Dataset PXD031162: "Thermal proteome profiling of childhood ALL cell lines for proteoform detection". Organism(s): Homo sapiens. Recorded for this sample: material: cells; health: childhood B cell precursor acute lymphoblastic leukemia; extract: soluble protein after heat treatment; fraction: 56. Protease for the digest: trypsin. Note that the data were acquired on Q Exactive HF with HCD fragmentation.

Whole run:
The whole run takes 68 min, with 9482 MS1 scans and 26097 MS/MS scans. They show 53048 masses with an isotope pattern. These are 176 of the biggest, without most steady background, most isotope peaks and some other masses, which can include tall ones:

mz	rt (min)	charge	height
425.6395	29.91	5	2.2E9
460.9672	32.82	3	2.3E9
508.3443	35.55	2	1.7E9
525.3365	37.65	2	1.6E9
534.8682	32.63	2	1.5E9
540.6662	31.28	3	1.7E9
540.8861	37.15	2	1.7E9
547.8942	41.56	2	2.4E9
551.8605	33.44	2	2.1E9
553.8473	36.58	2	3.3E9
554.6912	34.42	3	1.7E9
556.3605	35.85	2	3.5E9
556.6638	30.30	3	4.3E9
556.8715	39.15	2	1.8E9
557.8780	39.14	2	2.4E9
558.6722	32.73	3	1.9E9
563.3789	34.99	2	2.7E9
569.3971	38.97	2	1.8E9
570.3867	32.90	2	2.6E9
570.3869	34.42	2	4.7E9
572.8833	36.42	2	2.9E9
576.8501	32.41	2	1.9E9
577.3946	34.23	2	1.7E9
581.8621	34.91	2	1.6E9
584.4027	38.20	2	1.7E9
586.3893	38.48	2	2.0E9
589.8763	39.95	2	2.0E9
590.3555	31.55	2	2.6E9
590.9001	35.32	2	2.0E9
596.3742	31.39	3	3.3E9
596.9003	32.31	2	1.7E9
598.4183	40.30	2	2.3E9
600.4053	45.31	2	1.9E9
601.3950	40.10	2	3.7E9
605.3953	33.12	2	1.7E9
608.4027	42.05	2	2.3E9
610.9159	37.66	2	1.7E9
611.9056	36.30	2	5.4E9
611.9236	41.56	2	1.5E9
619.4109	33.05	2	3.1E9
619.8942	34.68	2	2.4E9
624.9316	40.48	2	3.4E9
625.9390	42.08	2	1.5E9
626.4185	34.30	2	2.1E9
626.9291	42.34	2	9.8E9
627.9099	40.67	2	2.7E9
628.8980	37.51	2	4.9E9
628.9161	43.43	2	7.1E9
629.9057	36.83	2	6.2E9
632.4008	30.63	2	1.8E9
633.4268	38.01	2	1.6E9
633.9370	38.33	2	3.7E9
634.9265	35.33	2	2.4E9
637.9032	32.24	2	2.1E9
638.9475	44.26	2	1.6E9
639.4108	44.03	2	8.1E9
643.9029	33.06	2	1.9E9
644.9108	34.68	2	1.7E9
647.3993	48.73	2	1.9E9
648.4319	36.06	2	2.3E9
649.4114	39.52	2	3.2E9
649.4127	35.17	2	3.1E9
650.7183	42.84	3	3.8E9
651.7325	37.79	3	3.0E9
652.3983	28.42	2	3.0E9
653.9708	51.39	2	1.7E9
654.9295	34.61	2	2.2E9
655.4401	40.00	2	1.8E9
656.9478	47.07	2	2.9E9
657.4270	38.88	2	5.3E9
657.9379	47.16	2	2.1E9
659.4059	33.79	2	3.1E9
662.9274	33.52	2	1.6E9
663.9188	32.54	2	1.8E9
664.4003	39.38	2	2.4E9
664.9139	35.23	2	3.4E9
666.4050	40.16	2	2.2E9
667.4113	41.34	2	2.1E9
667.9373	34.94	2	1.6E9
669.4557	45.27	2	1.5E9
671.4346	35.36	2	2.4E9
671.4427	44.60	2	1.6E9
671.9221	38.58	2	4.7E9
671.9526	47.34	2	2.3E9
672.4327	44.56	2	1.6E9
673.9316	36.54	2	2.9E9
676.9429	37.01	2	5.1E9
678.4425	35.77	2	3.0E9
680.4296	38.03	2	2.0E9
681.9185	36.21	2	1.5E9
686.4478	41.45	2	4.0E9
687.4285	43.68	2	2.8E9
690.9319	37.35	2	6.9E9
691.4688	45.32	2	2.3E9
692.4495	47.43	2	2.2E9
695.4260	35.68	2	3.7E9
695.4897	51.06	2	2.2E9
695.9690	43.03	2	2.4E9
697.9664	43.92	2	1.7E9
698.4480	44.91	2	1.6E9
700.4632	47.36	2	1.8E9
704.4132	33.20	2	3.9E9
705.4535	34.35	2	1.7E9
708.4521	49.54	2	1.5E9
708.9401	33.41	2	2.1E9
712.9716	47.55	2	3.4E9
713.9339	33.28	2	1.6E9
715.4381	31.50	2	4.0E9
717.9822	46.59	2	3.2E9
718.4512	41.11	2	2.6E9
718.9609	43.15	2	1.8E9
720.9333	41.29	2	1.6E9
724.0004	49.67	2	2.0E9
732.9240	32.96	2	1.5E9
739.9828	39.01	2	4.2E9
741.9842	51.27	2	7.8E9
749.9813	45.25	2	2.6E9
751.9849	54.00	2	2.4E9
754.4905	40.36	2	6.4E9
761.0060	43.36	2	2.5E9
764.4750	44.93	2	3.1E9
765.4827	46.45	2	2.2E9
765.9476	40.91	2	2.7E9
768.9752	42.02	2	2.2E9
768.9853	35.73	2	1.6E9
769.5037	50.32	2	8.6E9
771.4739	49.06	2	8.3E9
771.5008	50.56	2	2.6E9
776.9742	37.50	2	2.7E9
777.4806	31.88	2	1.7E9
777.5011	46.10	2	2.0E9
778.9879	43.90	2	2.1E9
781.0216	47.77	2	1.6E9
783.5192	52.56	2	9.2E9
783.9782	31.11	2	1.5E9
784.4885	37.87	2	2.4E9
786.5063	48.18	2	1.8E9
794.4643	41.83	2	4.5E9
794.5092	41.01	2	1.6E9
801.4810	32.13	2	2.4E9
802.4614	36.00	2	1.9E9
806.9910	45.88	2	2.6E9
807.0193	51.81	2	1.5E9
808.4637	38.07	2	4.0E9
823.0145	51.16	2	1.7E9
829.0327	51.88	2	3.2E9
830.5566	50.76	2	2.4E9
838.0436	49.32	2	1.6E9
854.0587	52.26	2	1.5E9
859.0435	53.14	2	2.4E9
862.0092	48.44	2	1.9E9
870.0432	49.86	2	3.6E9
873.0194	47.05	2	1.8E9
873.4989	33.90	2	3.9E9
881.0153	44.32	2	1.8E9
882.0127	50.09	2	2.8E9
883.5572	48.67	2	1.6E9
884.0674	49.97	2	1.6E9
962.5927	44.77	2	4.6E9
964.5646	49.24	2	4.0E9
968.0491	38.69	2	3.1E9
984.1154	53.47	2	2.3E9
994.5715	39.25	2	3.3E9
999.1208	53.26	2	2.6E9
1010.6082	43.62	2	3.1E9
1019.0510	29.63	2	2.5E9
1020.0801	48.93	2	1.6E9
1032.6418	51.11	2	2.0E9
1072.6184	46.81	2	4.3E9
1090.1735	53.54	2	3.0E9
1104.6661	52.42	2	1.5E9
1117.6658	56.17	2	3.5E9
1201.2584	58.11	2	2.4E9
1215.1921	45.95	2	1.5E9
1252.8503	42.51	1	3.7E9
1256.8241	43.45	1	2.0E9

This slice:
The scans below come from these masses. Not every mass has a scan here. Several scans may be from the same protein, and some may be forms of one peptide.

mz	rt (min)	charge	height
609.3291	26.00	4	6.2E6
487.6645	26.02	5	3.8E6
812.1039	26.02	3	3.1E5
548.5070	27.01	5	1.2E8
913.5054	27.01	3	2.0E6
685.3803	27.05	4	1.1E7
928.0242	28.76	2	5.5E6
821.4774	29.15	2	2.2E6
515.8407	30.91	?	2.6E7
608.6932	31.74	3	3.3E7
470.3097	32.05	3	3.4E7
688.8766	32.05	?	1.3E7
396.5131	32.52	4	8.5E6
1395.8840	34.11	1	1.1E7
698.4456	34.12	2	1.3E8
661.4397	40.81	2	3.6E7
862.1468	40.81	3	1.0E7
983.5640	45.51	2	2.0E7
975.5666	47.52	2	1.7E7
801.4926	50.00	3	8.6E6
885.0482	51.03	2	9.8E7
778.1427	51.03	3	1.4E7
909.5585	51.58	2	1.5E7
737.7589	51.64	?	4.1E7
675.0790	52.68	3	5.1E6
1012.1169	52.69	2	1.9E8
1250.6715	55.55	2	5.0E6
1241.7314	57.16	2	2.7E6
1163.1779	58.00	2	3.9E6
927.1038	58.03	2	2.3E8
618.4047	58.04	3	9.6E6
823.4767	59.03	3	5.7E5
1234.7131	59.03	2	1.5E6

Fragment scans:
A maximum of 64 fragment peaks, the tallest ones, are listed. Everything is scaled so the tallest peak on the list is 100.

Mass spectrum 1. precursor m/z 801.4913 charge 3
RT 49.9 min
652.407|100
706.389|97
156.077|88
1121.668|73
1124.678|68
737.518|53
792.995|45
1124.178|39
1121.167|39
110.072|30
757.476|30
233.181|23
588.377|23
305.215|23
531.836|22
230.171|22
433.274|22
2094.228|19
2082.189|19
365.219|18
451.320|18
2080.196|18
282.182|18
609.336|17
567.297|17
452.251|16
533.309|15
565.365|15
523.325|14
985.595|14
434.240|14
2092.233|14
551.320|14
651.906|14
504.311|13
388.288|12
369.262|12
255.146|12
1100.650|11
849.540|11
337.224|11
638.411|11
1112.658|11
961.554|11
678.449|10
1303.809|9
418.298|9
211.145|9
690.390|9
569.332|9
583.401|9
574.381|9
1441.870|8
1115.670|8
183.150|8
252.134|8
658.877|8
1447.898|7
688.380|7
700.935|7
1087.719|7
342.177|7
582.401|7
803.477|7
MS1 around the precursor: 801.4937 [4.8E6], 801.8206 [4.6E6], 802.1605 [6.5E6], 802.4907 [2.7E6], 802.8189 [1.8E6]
Peak annotations: 305.215 tag ion; 433.274 b1; 451.320 y1; 504.311 b2; 565.365 y2; 678.449 y3; 690.390 b3; 803.477 b4
ID: (tmtpro)-QAWLENIRPVLVINK(tmtpro) isolated at M+1 (45%) / (tmtpro)-QAWLEN(deam)IRPVLVINK(tmtpro) (20%)
Either deamidation, or the instrument picked a heavier isotope.

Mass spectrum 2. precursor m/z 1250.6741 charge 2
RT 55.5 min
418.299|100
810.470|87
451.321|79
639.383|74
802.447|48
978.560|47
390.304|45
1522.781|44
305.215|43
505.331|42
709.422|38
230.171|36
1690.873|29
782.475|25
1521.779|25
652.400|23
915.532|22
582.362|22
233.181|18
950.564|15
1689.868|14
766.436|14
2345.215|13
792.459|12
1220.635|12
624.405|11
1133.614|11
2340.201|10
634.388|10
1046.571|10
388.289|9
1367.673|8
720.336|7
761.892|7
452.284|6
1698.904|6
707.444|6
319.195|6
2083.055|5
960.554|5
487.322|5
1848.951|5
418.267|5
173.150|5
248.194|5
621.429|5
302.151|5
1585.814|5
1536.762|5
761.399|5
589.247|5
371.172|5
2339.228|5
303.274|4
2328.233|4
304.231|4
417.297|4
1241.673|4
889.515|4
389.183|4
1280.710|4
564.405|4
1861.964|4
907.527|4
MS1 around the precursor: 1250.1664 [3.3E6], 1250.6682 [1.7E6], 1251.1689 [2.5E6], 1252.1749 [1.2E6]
Peak annotations: 302.151 internal-PGF; 305.215 tag ion; 389.183 internal-PGFS; 390.304 a1; 418.299 b1; 451.321 y1; 487.322 b2-H2O; 505.331 b2; 582.362 y2; 624.405 a3; 634.388 b3-H2O; 639.383 y3; 652.400 b3; 709.422 b4; 761.399 y11^2; 782.475 a5; 792.459 b5-H2O; 802.447 y4; 810.470 b5; 889.515 b6-H2O; 907.527 b6; 915.532 y5; 950.564 a7; 960.554 b7-H2O; 978.560 b7; 1046.571 y6; 1133.614 y7; 1220.635 y8; 1521.779 y11; 1522.781 y11 iso1; 1689.868 y13; 1690.873 y13 iso1
ID: (tmtpro)-ISFGTPAPGFSSMLYGMK(tmtpro) isolated at M+1 (99%)

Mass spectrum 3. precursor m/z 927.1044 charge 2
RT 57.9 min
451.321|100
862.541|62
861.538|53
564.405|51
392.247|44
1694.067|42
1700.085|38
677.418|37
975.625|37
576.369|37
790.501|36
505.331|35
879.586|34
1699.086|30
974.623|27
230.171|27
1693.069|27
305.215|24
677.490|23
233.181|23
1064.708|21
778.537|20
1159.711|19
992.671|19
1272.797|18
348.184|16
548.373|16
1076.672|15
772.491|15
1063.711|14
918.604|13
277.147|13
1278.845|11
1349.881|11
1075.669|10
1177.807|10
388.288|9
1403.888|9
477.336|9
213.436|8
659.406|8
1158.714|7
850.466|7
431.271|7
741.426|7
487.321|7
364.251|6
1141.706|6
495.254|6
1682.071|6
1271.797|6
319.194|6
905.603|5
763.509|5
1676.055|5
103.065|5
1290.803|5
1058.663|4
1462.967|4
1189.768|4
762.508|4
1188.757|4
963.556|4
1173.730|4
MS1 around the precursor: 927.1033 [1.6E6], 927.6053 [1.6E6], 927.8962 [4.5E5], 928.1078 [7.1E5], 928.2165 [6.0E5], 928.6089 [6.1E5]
Peak annotations: 305.215 tag ion; 364.251 a1; 392.247 b1; 451.321 y1; 477.336 a2; 487.321 b2-H2O; 505.331 b2; 548.373 a3; 564.405 y2; 576.369 b3; 659.406 b4-H2O; 677.418 b4; 677.490 y3; 762.508 a5; 772.491 b5-H2O; 778.537 y4; 790.501 b5; 861.538 b6; 879.586 y5; 974.623 b7; 992.671 y6; 1063.711 y7; 1075.669 b8; 1158.714 b9-H2O; 1271.797 b10-H2O
ID: (tmtpro)-SIATLAITTLLK(tmtpro) (99%)

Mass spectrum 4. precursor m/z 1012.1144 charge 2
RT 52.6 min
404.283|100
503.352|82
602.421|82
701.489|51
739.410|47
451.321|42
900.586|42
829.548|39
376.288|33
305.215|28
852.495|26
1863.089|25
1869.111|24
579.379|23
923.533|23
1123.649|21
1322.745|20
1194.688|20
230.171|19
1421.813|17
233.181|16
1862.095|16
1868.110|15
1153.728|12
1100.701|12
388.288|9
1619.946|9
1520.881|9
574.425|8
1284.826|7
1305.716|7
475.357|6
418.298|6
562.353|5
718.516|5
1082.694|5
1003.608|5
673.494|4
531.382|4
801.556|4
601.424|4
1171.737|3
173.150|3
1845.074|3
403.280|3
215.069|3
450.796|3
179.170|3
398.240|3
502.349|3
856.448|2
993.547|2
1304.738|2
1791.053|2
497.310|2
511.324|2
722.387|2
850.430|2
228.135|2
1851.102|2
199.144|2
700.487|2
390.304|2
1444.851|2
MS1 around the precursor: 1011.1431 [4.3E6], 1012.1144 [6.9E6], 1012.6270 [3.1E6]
Peak annotations: 199.144 internal-VV; 228.135 internal-VQ; 305.215 tag ion; 376.288 a1; 398.240 internal-VVQA; 404.283 b1; 451.321 y1; 475.357 a2; 503.352 b2; 562.353 y2-NH3; 574.425 a3; 579.379 y2; 602.421 b3; 673.494 a4; 701.489 b4; 722.387 y3-NH3; 739.410 y3; 801.556 a5; 829.548 b5; 852.495 y4; 900.586 b6; 923.533 y5; 1003.608 precursor-NH3^2; 1082.694 b8-H2O; 1100.701 b8; 1123.649 y7; 1153.728 b9-H2O; 1171.737 b9; 1194.688 y8; 1284.826 b10; 1304.738 y9-H2O; 1305.716 y9-NH3; 1322.745 y9; 1421.813 y10; 1444.851 b11; 1520.881 y11; 1619.946 y12
ID: (tmtpro)-VVVVQAISALC(cam)QK(tmtpro) (99%)

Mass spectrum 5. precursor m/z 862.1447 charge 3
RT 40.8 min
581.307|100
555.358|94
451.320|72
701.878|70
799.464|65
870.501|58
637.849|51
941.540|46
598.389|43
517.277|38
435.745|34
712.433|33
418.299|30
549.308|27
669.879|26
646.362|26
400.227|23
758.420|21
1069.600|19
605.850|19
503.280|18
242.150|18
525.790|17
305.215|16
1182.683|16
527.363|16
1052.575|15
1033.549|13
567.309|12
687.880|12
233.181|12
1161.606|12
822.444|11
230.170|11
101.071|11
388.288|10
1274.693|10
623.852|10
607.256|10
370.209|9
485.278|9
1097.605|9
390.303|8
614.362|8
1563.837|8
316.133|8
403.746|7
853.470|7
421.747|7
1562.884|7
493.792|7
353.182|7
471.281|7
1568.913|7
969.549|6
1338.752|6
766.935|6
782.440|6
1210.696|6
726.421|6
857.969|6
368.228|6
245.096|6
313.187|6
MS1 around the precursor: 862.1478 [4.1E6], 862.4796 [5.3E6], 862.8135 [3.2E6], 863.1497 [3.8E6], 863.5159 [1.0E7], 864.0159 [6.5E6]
Peak annotations: 101.071 immonium Q; 242.150 internal-QL; 245.096 internal-PM(ox); 305.215 tag ion; 313.187 internal-LQA; 316.133 internal-PM(ox)A; 370.209 internal-QLQ; 390.303 a1; 400.227 b4^2; 418.299 b1; 435.745 b5^2; 451.320 y1; 517.277 b6^2; 527.363 a2; 555.358 b2; 581.307 b7^2; 598.389 y2; 607.256 internal-PM(ox)AYQ; 637.849 b8^2; 701.878 b9^2; 712.433 y3; 758.420 b10^2; 782.440 y4-NH3; 799.464 y4; 822.444 b11^2; 853.470 y5-NH3; 857.969 b12^2; 870.501 y5; 941.540 y6; 969.549 b6-CH4SO; 1033.549 b6; 1052.575 y7-NH3; 1069.600 y7; 1097.605 b7-CH4SO; 1161.606 b7; 1182.683 y8; 1210.696 b8-CH4SO; 1274.693 b8; 1338.752 b9-CH4SO
ID: (tmtpro)-IHPM(ox)AYQLQLQAASNFK(tmtpro) (99%)

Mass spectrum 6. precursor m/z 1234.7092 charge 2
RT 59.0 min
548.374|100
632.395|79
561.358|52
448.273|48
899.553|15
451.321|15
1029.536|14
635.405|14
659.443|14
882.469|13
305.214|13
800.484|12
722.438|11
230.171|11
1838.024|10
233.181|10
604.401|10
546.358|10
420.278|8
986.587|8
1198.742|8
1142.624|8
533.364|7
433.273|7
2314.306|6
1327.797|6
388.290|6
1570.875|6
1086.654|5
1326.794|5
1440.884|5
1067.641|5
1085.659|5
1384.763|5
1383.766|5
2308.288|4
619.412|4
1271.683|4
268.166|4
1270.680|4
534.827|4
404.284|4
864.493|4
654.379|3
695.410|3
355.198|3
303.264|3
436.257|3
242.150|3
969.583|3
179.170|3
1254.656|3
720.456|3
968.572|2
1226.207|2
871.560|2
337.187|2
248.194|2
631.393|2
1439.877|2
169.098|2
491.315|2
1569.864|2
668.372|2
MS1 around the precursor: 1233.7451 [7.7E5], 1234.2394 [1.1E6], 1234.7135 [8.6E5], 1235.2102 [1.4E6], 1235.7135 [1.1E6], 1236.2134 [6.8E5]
Peak annotations: 169.098 internal-AP; 242.150 internal-LQ; 268.166 internal-PAV; 305.214 tag ion; 355.198 internal-PAVS; 420.278 a1; 448.273 b1; 451.321 y1; 533.364 a2; 548.374 y2; 561.358 b2; 604.401 a3; 632.395 b3; 635.405 y3; 722.438 y4; 800.484 b5; 871.560 a6; 882.469 y5; 899.553 b6; 968.572 b7-H2O; 969.583 b7-H2O iso1; 986.587 b7; 1029.536 y6; 1067.641 b8-H2O; 1085.659 b8; 1086.654 b8 iso1; 1142.624 y7; 1198.742 b9; 1226.207 precursor-NH3^2; 1270.680 y8; 1271.683 y8 iso1; 1326.794 b10; 1327.797 b10 iso1; 1383.766 y9; 1384.763 y9 iso1; 1439.877 b11; 1569.864 y11
ID: (tmtpro)-E(me)LAPAVSVLQLFC(cam)SSPK(tmtpro) (90%)

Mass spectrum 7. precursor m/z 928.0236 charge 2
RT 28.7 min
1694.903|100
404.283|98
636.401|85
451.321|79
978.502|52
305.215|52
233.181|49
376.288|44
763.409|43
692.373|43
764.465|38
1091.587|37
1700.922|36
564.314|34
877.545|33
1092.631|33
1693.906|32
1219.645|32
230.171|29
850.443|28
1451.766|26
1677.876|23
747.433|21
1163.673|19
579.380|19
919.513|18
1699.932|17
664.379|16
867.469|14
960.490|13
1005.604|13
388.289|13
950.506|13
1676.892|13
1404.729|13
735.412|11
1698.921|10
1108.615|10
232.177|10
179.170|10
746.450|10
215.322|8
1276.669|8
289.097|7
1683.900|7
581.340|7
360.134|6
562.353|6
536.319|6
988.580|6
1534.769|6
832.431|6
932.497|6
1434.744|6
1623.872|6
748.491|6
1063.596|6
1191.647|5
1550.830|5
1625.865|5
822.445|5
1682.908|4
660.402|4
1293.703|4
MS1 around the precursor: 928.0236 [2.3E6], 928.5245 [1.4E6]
Peak annotations: 289.097 internal-C(cam)Q; 305.215 tag ion; 360.134 internal-C(cam)QA; 376.288 a1; 404.283 b1; 451.321 y1; 536.319 a2; 562.353 y2-NH3; 564.314 b2; 579.380 y2; 636.401 y3; 664.379 a3; 692.373 b3; 735.412 a4; 746.450 y4-H2O; 747.433 y4-NH3; 763.409 b4; 764.465 y4; 822.445 a5; 832.431 b5-H2O; 850.443 b5; 877.545 y5; 919.513 precursor-NH3^2; 950.506 a6; 960.490 b6-H2O; 978.502 b6; 988.580 y6-NH3; 1005.604 y6; 1063.596 a7; 1091.587 b7; 1092.631 y7; 1163.673 y8; 1191.647 a8; 1219.645 b8; 1276.669 b9; 1404.729 b10; 1434.744 y10-NH3; 1451.766 y10
ID: (tmtpro)-VC(cam)QASQLQGQK(tmtpro) (99%)

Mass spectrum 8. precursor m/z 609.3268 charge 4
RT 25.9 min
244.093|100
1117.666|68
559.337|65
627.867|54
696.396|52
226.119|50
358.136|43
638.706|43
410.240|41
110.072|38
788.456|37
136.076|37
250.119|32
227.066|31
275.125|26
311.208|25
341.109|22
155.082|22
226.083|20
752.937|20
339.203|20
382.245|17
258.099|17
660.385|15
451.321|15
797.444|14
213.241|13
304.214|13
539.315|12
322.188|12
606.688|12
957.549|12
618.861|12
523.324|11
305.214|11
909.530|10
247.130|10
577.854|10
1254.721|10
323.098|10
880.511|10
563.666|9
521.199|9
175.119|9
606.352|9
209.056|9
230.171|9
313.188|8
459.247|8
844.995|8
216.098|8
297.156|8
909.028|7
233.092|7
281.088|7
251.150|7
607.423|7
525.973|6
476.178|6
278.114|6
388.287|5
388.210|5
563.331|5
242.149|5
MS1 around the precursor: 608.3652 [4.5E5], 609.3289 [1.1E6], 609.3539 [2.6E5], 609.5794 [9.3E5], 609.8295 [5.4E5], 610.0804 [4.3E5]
Peak annotations: 110.072 immonium H; 136.076 immonium Y; 155.082 internal-PG; 175.119 y1; 216.098 a2; 226.083 b2-H2O; 226.119 internal-PGA; 227.066 b2-NH3; 242.149 internal-GAI; 244.093 b2; 247.130 internal-HH-CO; 250.119 internal-NY-CO; 251.150 internal-IH; 275.125 internal-HH; 278.114 internal-NY; 304.214 y2^2; 305.214 tag ion; 313.188 internal-GAIA; 322.188 internal-AIH; 339.203 internal-PGAI; 341.109 b3-NH3; 358.136 b3; 388.210 internal-IHH; 410.240 internal-PGAIA; 459.247 internal-AIHH; 521.199 b4; 523.324 internal-PGAIAI; 525.973 y11^3; 559.337 y7^2; 563.666 y12^3; 606.352 y14^3; 606.688 y14^3 iso1; 607.423 y2; 618.861 y8-H2O^2; 627.867 y8^2; 638.706 y15^3; 696.396 y9^2; 752.937 y10^2; 788.456 y11^2; 844.995 y12^2; 880.511 y13^2; 909.028 y14^2; 909.530 y14^2 iso1; 957.549 y15^2; 1117.666 y7; 1254.721 y8
ID: DQNYPGAIAIHHPNVAEK(tmtpro)R (99%)

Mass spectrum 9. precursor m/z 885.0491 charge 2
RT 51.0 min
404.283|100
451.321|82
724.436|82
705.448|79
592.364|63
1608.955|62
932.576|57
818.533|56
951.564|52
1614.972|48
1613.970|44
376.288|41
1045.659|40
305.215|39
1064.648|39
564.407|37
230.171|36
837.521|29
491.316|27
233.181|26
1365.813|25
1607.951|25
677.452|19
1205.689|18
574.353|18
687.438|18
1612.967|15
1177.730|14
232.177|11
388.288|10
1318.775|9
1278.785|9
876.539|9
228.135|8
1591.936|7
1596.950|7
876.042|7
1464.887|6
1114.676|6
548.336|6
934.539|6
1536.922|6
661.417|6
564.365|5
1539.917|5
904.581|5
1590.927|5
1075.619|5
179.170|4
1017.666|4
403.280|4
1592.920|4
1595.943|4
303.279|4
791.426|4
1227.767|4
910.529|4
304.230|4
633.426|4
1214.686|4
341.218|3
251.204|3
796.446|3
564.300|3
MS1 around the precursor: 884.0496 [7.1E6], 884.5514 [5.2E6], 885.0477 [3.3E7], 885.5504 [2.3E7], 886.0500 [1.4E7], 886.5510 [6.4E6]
Peak annotations: 228.135 internal-IN; 305.215 tag ion; 341.218 internal-IIN; 376.288 a1; 404.283 b1; 451.321 y1; 491.316 b2; 564.365 a3; 564.407 y2; 574.353 b3-H2O; 592.364 b3; 677.452 a4; 687.438 b4-H2O; 705.448 b4; 724.436 y3; 818.533 b5; 837.521 y4; 876.042 precursor-H2O^2; 876.539 precursor-NH3^2; 904.581 a6; 932.576 b6; 934.539 y5-NH3; 951.564 y5; 1017.666 a7; 1045.659 b7; 1064.648 y6; 1177.730 y7; 1205.689 b8; 1278.785 y8; 1318.775 b9; 1365.813 y9
ID: (tmtpro)-VSTIINIC(cam)LK(tmtpro) (99%)

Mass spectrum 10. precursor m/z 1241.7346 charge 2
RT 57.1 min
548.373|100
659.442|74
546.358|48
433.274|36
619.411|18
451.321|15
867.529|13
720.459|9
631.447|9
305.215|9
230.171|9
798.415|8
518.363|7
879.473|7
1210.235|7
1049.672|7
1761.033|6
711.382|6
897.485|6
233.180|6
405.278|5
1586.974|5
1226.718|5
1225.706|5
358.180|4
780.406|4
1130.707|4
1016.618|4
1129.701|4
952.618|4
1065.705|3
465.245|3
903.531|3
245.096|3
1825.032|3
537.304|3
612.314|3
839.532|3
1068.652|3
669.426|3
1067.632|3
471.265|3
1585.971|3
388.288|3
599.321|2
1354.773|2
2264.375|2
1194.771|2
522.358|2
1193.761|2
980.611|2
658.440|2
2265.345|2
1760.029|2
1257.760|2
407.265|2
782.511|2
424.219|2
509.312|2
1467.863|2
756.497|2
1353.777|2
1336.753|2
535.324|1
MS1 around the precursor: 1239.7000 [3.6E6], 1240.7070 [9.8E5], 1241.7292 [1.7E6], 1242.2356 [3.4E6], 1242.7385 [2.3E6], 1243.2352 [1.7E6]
Peak annotations: 245.096 internal-PM(ox); 305.215 tag ion; 358.180 internal-LPM(ox); 405.278 a1; 433.274 b1; 451.321 y1; 471.265 internal-LLPM(ox); 518.363 a2; 546.358 b2; 548.373 y2; 599.321 internal-PM(ox)LLQ; 619.411 y3; 631.447 a3; 659.442 b3; 720.459 y4; 756.497 b4; 839.532 b5-CH4SO; 867.529 y5; 903.531 b5; 952.618 b6-CH4SO; 980.611 y6; 1016.618 b6; 1065.705 b7-CH4SO; 1129.701 b7; 1130.707 b7 iso1; 1193.761 b8-CH4SO; 1194.771 b8-CH4SO iso1; 1225.706 y9; 1226.718 y9 iso1; 1257.760 b8; 1336.753 y10-NH3; 1353.777 y10; 1354.773 y10 iso1; 1760.029 y14-CH4SO
ID: (tmtpro)-QLLPM(ox)LLQGTSIFTAPK(tmtpro) (99%)

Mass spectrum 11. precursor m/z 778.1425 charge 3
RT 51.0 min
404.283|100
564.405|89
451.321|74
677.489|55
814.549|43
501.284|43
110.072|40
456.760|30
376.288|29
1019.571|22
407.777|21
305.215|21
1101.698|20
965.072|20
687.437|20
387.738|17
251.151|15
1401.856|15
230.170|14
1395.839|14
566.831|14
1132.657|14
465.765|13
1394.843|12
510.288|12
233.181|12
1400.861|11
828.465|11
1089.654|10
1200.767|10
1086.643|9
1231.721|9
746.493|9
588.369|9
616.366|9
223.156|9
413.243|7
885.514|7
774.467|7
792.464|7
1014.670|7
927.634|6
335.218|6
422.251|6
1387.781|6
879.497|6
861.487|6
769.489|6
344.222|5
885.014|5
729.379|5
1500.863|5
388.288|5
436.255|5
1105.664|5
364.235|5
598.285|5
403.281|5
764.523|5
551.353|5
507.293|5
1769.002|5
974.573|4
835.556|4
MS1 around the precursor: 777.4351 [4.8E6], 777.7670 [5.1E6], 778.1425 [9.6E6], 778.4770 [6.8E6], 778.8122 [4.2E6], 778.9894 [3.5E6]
Peak annotations: 110.072 immonium H; 223.156 internal-LH-CO; 251.151 internal-LH; 305.215 tag ion; 364.235 internal-LHL; 376.288 a1; 404.283 b1; 407.777 y4^2; 451.321 y1; 551.353 y7^2; 564.405 y2; 588.369 b3; 677.489 y3; 687.437 b4; 774.467 b5; 814.549 y4; 828.465 b14^2; 885.014 b15^2; 885.514 b15^2 iso1; 927.634 y5; 965.072 y16^2; 1014.670 y6; 1019.571 b8; 1101.698 y7; 1132.657 b9; 1200.767 y8; 1231.721 b10; 1387.781 b12-H2O; 1500.863 b13-H2O; 1769.002 b15
ID: (tmtpro)-VPSVSSSALVSSLHLLK(tmtpro) (99%)

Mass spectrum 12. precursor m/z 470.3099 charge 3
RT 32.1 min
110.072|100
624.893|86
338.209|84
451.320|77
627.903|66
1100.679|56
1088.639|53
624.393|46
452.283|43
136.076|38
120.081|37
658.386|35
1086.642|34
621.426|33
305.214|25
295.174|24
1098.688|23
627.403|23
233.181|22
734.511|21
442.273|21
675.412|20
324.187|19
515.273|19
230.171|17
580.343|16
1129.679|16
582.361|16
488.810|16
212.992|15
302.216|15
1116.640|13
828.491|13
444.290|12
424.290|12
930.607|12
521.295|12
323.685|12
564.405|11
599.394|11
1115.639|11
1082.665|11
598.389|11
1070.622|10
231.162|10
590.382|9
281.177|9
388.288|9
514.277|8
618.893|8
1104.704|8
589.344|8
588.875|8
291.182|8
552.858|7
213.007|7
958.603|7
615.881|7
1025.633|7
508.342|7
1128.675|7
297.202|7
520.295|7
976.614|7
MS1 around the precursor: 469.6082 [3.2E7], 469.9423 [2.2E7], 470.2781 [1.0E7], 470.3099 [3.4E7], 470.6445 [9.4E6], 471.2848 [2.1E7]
Peak annotations: 231.162 b1^2; 305.214 tag ion; 338.209 b3^2; 451.320 y1; 564.405 y2; 621.426 y3; 658.386 b3-NH3; 675.412 b3; 734.511 y4; 828.491 b5-NH3; 930.607 a6; 958.603 b6
ID: (tmtpro)-RVDIGLK(tmtpro) (99%)

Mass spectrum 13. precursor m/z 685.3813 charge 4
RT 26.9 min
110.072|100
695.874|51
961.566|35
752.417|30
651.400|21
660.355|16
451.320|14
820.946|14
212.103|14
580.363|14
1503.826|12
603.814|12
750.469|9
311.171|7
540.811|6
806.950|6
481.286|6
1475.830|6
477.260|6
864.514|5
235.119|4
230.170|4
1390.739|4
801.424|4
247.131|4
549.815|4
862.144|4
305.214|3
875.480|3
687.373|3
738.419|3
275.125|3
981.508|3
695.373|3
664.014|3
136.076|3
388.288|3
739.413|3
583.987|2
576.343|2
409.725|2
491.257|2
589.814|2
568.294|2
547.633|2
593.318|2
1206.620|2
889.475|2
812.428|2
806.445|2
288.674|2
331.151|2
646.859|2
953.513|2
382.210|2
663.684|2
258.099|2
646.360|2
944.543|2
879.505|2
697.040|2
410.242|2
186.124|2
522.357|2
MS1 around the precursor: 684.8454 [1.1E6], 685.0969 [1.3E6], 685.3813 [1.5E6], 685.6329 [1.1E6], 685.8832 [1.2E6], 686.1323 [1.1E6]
Peak annotations: 110.072 immonium H; 136.076 immonium Y; 212.103 internal-PN; 235.119 internal-HP; 247.131 internal-HH-CO; 275.125 internal-HH; 288.674 b2^2; 305.214 tag ion; 311.171 internal-PNV; 382.210 internal-PNVA; 409.725 b4^2; 410.242 internal-PGAIA; 451.320 y1; 481.286 y6^2; 491.257 b5^2; 540.811 y7-H2O^2; 547.633 b12^3; 549.815 y7^2; 568.294 b7^2; 576.343 b2; 580.363 y2; 593.318 b13^3; 603.814 b8^2; 651.400 y3; 660.355 b9^2; 663.684 b15^3; 664.014 b15^3 iso1; 687.373 b3-NH3; 695.874 b10^2; 750.469 y4; 752.417 b11^2; 801.424 b4-NH3; 812.428 b12-NH3^2; 820.946 b12^2; 864.514 y5; 879.505 y14^2; 889.475 b13^2; 944.543 y6-NH3; 953.513 a5; 961.566 y6; 981.508 b5; 1206.620 b8; 1390.739 b10; 1475.830 a11; 1503.826 b11
ID: (tmtpro)-RDQNYPGAIAIHHPNVAEK(tmtpro) (99%)

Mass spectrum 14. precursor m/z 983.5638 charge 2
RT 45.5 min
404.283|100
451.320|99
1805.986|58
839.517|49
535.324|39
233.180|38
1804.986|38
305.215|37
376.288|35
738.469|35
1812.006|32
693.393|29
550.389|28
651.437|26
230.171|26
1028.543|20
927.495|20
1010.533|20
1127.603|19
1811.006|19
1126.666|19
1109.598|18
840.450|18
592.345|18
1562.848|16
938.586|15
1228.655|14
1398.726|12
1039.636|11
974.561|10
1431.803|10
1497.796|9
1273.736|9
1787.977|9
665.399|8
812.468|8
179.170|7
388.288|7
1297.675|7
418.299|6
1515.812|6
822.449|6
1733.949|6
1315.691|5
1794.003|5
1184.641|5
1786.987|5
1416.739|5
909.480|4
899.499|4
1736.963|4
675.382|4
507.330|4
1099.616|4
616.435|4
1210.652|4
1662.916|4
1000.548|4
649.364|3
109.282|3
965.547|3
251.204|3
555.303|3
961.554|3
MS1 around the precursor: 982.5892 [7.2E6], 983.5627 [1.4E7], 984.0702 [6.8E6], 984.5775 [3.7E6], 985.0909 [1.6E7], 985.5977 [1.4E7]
Peak annotations: 305.215 tag ion; 376.288 a1; 404.283 b1; 451.320 y1; 507.330 a2; 535.324 b2; 550.389 y2; 592.345 b3; 651.437 y3; 665.399 a4; 675.382 b4-H2O; 693.393 b4; 738.469 y4; 822.449 b5-H2O; 839.517 y5; 899.499 a6; 909.480 b6-H2O; 927.495 b6; 938.586 y6; 974.561 precursor-H2O^2; 1000.548 a7; 1010.533 b7-H2O; 1028.543 b7; 1039.636 y7; 1099.616 a8; 1109.598 b8-H2O; 1126.666 y8; 1127.603 b8; 1210.652 b9-H2O; 1228.655 b9; 1273.736 y9; 1297.675 b10-H2O; 1315.691 b10; 1398.726 b11-H2O; 1416.739 b11; 1431.803 y11; 1497.796 b12-H2O; 1515.812 b12; 1562.848 y12
ID: (tmtpro)-VMGTFSTVTSTVK(tmtpro) (99%)

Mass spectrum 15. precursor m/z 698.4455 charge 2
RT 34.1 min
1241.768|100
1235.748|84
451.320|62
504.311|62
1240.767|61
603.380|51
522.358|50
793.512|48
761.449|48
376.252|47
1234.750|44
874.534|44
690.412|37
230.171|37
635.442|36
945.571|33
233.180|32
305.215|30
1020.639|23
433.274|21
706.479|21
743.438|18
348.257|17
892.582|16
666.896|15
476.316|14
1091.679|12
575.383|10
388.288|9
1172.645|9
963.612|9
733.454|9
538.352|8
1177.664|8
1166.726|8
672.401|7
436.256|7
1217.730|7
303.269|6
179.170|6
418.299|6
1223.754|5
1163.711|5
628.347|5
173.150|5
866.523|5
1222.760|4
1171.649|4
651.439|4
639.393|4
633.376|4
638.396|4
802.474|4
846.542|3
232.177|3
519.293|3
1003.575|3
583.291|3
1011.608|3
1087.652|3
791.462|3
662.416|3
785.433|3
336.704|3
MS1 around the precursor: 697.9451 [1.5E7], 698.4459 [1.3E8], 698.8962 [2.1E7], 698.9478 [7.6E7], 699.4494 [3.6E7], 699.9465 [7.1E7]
Peak annotations: 305.215 tag ion; 348.257 a1; 376.252 b1; 433.274 b2; 451.320 y1; 476.316 a3; 504.311 b3; 522.358 y2; 575.383 a4; 603.380 b4; 635.442 y3; 662.416 a5; 672.401 b5-H2O; 690.412 b5; 706.479 y4; 733.454 a6; 743.438 b6-H2O; 761.449 b6; 793.512 y5; 846.542 a7; 874.534 b7; 892.582 y6; 945.571 b8; 963.612 y7; 1020.639 y8
ID: (tmtpro)-AGAVSALAK(tmtpro) (99%)

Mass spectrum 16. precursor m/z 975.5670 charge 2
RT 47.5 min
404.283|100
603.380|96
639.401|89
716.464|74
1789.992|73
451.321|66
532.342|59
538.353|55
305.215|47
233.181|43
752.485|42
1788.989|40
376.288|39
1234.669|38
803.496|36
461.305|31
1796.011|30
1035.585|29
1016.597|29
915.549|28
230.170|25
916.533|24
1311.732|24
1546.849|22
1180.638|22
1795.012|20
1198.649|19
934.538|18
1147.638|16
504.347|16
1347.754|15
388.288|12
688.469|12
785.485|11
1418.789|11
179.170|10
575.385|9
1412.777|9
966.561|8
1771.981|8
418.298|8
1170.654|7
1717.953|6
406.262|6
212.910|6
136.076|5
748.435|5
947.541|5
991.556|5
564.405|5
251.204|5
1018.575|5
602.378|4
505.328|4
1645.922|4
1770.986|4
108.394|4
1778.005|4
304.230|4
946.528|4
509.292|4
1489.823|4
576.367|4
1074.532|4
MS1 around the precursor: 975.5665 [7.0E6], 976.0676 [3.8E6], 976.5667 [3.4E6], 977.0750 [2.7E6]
Peak annotations: 136.076 immonium Y; 305.215 tag ion; 376.288 a1; 404.283 b1; 451.321 y1; 461.305 b2; 504.347 a3; 532.342 b3; 538.353 y2; 575.385 a4; 603.380 b4; 639.401 y3; 688.469 a5; 716.464 b5; 752.485 y4; 785.485 b6-H2O; 803.496 b6; 915.549 y5; 916.533 b7-H2O; 934.538 b7; 966.561 precursor-H2O^2; 1016.597 y6; 1035.585 b8; 1147.638 y7; 1170.654 a9; 1180.638 b9-H2O; 1198.649 b9; 1234.669 y8; 1311.732 b10; 1347.754 y9; 1412.777 b11; 1418.789 y10; 1489.823 y11; 1546.849 y12
ID: (tmtpro)-VGAAISMTYITSK(tmtpro) (99%)

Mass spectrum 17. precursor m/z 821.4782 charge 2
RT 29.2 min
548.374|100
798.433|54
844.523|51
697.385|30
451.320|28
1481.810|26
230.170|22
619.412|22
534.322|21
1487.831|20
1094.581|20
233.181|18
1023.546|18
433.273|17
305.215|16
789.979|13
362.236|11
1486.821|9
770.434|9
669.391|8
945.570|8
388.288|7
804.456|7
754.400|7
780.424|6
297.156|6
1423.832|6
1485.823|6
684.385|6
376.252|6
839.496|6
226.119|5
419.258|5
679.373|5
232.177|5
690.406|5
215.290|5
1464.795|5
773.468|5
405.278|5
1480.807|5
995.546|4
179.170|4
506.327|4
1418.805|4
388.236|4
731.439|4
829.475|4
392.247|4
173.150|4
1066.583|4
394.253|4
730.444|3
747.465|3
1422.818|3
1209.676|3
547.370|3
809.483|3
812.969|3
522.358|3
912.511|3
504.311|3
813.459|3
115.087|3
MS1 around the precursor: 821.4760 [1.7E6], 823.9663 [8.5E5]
Peak annotations: 226.119 internal-PQ; 297.156 internal-PQA; 305.215 tag ion; 362.236 b1; 405.278 a2; 433.273 b2; 451.320 y1; 506.327 a3; 534.322 b3; 548.374 y2; 619.412 y3; 669.391 a4; 679.373 b4-H2O; 697.385 b4; 730.444 y4-NH3; 747.465 y4; 770.434 a5; 780.424 b5-H2O; 798.433 b5; 812.969 precursor-NH3^2; 844.523 y5; 945.570 y6; 995.546 a7; 1023.546 b7; 1066.583 a8; 1094.581 b8; 1209.676 y8
ID: (tmtpro)-GATYTPQAPK(tmtpro) (99%)

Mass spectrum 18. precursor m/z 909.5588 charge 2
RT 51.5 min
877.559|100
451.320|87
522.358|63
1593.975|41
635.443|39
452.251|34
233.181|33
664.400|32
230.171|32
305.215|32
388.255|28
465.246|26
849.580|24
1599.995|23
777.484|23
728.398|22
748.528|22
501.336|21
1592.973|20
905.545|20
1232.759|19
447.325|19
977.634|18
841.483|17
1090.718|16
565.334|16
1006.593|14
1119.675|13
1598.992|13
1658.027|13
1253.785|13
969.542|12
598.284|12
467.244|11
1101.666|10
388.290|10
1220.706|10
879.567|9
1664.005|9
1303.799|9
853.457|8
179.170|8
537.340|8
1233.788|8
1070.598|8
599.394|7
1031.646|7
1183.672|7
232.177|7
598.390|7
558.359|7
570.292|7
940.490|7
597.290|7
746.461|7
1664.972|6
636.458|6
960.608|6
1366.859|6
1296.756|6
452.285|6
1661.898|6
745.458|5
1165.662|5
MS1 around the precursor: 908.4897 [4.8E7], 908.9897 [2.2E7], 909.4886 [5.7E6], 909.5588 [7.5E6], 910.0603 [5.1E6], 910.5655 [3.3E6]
Peak annotations: 305.215 tag ion; 451.320 y1; 452.251 b1; 501.336 b2-CH4SO; 522.358 y2; 537.340 a2; 565.334 b2; 635.443 y3; 664.400 b3-CH4SO; 728.398 b3; 748.528 y4; 777.484 b4-CH4SO; 841.483 b4; 849.580 y5; 877.559 precursor-CH4SO^2; 905.545 b5-CH4SO; 960.608 y6-NH3; 969.542 b5; 977.634 y6; 1006.593 b6-CH4SO; 1070.598 b6; 1090.718 y7; 1119.675 b7-CH4SO; 1165.662 b7-H2O; 1183.672 b7; 1232.759 b8-CH4SO; 1253.785 y8; 1296.756 b8; 1303.799 b9-CH4SO; 1366.859 y9
ID: (tmtpro)-M(ox)IYLQTLLAK(tmtpro) (99%)

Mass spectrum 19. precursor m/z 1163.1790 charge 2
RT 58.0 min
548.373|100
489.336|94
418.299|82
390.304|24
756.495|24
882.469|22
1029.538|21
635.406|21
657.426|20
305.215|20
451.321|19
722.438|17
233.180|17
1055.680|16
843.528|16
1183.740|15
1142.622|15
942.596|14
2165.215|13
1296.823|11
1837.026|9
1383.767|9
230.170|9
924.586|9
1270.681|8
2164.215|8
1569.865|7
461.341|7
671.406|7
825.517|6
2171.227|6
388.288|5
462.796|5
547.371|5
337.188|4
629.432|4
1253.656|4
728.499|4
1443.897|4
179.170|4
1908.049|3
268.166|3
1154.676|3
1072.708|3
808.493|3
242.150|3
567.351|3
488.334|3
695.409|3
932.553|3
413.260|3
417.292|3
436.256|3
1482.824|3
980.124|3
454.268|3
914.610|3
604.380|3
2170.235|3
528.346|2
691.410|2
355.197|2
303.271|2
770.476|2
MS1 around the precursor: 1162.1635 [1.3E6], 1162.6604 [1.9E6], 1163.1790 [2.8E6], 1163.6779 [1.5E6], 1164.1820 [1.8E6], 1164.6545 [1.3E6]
Against scan 6, this peptide measures about 143.06 Da lighter. The peaks in common include scan 6's y3, y4, y5, y6, y7, y8, y9 and y11. Moved by the same mass: scan 6's b2 to 418.299 (b1 here), b3 to 489.336 (b2 here), b5 to 657.426 (b4 here), b6 to 756.495 (b5 here), b7 to 843.528 (b6 here).
Peak annotations: 242.150 internal-LQ; 268.166 internal-PAV; 305.215 tag ion; 355.197 internal-PAVS; 390.304 a1; 418.299 b1; 451.321 y1; 454.268 internal-PAVSV; 461.341 a2; 489.336 b2; 548.373 y2; 567.351 internal-PAVSVL; 629.432 a4; 635.406 y3; 657.426 b4; 722.438 y4; 728.499 a5; 756.495 b5; 825.517 b6-H2O; 843.528 b6; 882.469 y5; 924.586 b7-H2O; 942.596 b7; 1029.538 y6; 1055.680 b8; 1142.622 y7; 1154.676 precursor-NH3^2; 1183.740 b9; 1253.656 y8-NH3; 1270.681 y8; 1296.823 b10; 1383.767 y9; 1443.897 b11; 1482.824 y10; 1569.865 y11; 1837.026 y14; 1908.049 y15
ID: (tmtpro)-LAPAVSVLQLFC(cam)SSPK(tmtpro) (99%)

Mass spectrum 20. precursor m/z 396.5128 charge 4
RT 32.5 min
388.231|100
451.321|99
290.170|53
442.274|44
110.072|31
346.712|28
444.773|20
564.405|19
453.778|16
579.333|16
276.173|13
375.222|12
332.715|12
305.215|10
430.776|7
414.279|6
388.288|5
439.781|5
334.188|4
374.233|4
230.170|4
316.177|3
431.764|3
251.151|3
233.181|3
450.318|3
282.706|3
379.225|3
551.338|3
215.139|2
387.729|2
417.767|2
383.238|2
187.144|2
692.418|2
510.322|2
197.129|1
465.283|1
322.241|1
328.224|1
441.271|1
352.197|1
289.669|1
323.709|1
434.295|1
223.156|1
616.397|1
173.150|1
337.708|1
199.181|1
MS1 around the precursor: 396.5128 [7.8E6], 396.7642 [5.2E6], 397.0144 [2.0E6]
Peak annotations: 110.072 immonium H; 187.144 internal-LT-CO; 197.129 internal-LT-H2O; 215.139 internal-LT; 223.156 internal-HL-CO; 251.151 internal-HL; 282.706 y2^2; 290.170 b2^2; 305.215 tag ion; 328.224 internal-LTL; 334.188 internal-HLT-H2O; 337.708 b3-H2O^2; 346.712 b3^2; 352.197 internal-HLT; 388.231 b4-H2O^2; 414.279 a1; 434.295 y1-NH3; 442.274 b1; 444.773 b5-H2O^2; 451.321 y1; 453.778 b5^2; 465.283 internal-HLTL; 510.322 b6^2; 551.338 a2; 564.405 y2; 579.333 b2; 692.418 b3
ID: (tmtpro)-HHLTLLLK(tmtpro) (99%)

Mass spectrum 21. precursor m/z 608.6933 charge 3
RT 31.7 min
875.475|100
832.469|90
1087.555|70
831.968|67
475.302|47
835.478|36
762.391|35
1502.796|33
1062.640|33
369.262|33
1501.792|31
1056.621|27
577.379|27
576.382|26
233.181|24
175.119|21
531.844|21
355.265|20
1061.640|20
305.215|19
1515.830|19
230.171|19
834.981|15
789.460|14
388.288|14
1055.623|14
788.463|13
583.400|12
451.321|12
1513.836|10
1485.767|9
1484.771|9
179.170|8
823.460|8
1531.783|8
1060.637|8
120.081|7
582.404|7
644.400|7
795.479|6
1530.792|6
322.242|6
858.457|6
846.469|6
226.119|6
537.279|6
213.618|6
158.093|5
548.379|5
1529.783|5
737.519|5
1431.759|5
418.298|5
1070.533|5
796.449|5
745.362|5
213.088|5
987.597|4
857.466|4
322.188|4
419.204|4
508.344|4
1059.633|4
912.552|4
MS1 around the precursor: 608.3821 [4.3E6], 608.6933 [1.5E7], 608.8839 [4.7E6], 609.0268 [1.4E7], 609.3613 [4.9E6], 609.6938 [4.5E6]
Peak annotations: 120.081 immonium F; 158.093 y1-NH3; 175.119 y1; 305.215 tag ion; 322.188 y2; 369.262 b1^2; 419.204 y3-NH3; 475.302 b3^2; 531.844 b4^2; 537.279 y4; 644.400 b6^2; 737.519 b1; 745.362 y6-NH3; 762.391 y6; 857.466 y7-H2O; 875.475 y7; 1070.533 y9-NH3; 1087.555 y9
ID: (tmtpro)-K(tmtpro)PDLPQTNFR (99%)

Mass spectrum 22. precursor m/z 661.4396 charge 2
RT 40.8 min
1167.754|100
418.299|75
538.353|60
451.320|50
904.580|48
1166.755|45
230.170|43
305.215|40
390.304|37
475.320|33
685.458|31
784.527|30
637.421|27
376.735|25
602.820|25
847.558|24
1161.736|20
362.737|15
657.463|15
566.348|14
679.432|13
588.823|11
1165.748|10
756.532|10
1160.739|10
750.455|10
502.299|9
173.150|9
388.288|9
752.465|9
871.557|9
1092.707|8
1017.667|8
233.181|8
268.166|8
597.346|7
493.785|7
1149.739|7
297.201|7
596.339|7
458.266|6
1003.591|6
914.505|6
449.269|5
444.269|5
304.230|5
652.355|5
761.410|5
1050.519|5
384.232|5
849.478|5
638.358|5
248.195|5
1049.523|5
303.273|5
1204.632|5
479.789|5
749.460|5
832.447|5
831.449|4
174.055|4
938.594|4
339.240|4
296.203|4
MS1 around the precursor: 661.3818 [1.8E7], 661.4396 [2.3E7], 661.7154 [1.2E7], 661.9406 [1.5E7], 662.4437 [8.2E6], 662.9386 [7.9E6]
Peak annotations: 268.166 internal-GPL; 305.215 tag ion; 390.304 a1; 418.299 b1; 451.320 y1; 475.320 b2; 538.353 y2; 637.421 y3; 657.463 a4; 685.458 b4; 756.532 a5; 784.527 b5; 847.558 y5; 871.557 b6; 904.580 y6
ID: (tmtpro)-LGPLVSK(tmtpro) (95%)

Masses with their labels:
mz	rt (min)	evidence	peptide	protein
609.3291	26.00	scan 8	DQNYPGAIAIHHPNVAEK(tmtpro)R	Protease 1 (P15636) of Achromobacter lyticus, a contaminant
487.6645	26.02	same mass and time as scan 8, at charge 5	DQNYPGAIAIHHPNVAEK(tmtpro)R	Protease 1 (P15636) of Achromobacter lyticus, a contaminant
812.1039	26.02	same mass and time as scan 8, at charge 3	DQNYPGAIAIHHPNVAEK(tmtpro)R	Protease 1 (P15636) of Achromobacter lyticus, a contaminant
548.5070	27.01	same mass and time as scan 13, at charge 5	(tmtpro)-RDQNYPGAIAIHHPNVAEK(tmtpro)	Protease 1 (P15636) of Achromobacter lyticus, a contaminant
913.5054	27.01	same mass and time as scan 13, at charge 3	(tmtpro)-RDQNYPGAIAIHHPNVAEK(tmtpro)	Protease 1 (P15636) of Achromobacter lyticus, a contaminant
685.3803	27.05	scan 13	(tmtpro)-RDQNYPGAIAIHHPNVAEK(tmtpro)	Protease 1 (P15636) of Achromobacter lyticus, a contaminant
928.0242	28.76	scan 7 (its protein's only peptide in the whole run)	(tmtpro)-VC(cam)QASQLQGQK(tmtpro)	AKAP1 (rests on one peptide)
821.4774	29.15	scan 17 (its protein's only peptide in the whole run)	(tmtpro)-GATYTPQAPK(tmtpro)	PLEKHO1 (rests on one peptide)
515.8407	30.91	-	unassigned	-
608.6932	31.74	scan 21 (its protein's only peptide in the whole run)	(tmtpro)-K(tmtpro)PDLPQTNFR	PPIL2 (rests on one peptide)
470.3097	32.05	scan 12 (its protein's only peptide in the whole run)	(tmtpro)-RVDIGLK(tmtpro)	TBC1D9B (rests on one peptide)
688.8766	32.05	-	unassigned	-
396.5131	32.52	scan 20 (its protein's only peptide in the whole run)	(tmtpro)-HHLTLLLK(tmtpro)	NRBP1 (rests on one peptide)
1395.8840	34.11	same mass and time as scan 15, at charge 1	(tmtpro)-AGAVSALAK(tmtpro)	COPG1
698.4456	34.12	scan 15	(tmtpro)-AGAVSALAK(tmtpro)	COPG1
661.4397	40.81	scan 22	(tmtpro)-LGPLVSK(tmtpro)	CAND1
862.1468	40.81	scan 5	(tmtpro)-IHPM(ox)AYQLQLQAASNFK(tmtpro)	CSNK2B
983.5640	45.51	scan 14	(tmtpro)-VMGTFSTVTSTVK(tmtpro)	SRPRA
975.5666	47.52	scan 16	(tmtpro)-VGAAISMTYITSK(tmtpro)	SRPRA
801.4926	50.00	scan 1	(tmtpro)-QAWLENIRPVLVINK(tmtpro) isolated at M+1 (only a guess)	EFL1, if the peptide is right
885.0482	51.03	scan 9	(tmtpro)-VSTIINIC(cam)LK(tmtpro)	CAND1
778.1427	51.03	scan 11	(tmtpro)-VPSVSSSALVSSLHLLK(tmtpro)	COPG1
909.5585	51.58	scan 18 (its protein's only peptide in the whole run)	(tmtpro)-M(ox)IYLQTLLAK(tmtpro)	BCR (rests on one peptide)
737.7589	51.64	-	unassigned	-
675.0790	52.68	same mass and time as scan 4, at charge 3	(tmtpro)-VVVVQAISALC(cam)QK(tmtpro)	COPG1 (or a close relative)
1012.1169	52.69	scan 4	(tmtpro)-VVVVQAISALC(cam)QK(tmtpro)	COPG1 (or a close relative)
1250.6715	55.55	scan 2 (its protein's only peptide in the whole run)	(tmtpro)-ISFGTPAPGFSSMLYGMK(tmtpro) isolated at M+1	MOV10 (rests on one peptide)
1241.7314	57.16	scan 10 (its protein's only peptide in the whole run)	(tmtpro)-QLLPM(ox)LLQGTSIFTAPK(tmtpro)	MOV10 (rests on one peptide)
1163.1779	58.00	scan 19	(tmtpro)-LAPAVSVLQLFC(cam)SSPK(tmtpro)	COPG1 (or a close relative)
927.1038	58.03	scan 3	(tmtpro)-SIATLAITTLLK(tmtpro)	COPG1 (or a close relative)
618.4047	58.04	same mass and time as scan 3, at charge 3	(tmtpro)-SIATLAITTLLK(tmtpro)	COPG1 (or a close relative)
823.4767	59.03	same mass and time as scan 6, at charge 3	(tmtpro)-E(me)LAPAVSVLQLFC(cam)SSPK(tmtpro)	COPG1 (or a close relative)
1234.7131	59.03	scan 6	(tmtpro)-E(me)LAPAVSVLQLFC(cam)SSPK(tmtpro)	COPG1 (or a close relative)

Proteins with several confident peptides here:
- Scans 2 and 10: 2 peptides of Helicase MOV-10 (MOV10, Q9HCE1). These scans cover residues 45-62 and 302-318 of its 1003 residues.
- Scans 3, 4, 6, 11, 15 and 19: 6 peptides of Coatomer subunit gamma-1 (COPG1, Q9Y678). These scans cover residues 152-168, 284-300, 339-350, 377-389 and 489-497 of its 874 residues. 4 of the peptides could also come from a close relative.
- Scans 8 and 13: 2 peptides of Protease 1 (P15636, Achromobacter lyticus), a common contaminant. These scans cover residues 342-361 of its 653 residues.
- Scans 9 and 22: 2 peptides of Cullin-associated NEDD8-dissociated protein 1 (CAND1, Q86VP6). These scans cover residues 72-78 and 294-303 of its 1230 residues.
- Scans 14 and 16: 2 peptides of Signal recognition particle receptor subunit alpha (SRPRA, P08240). These scans cover residues 374-386 and 597-609 of its 638 residues.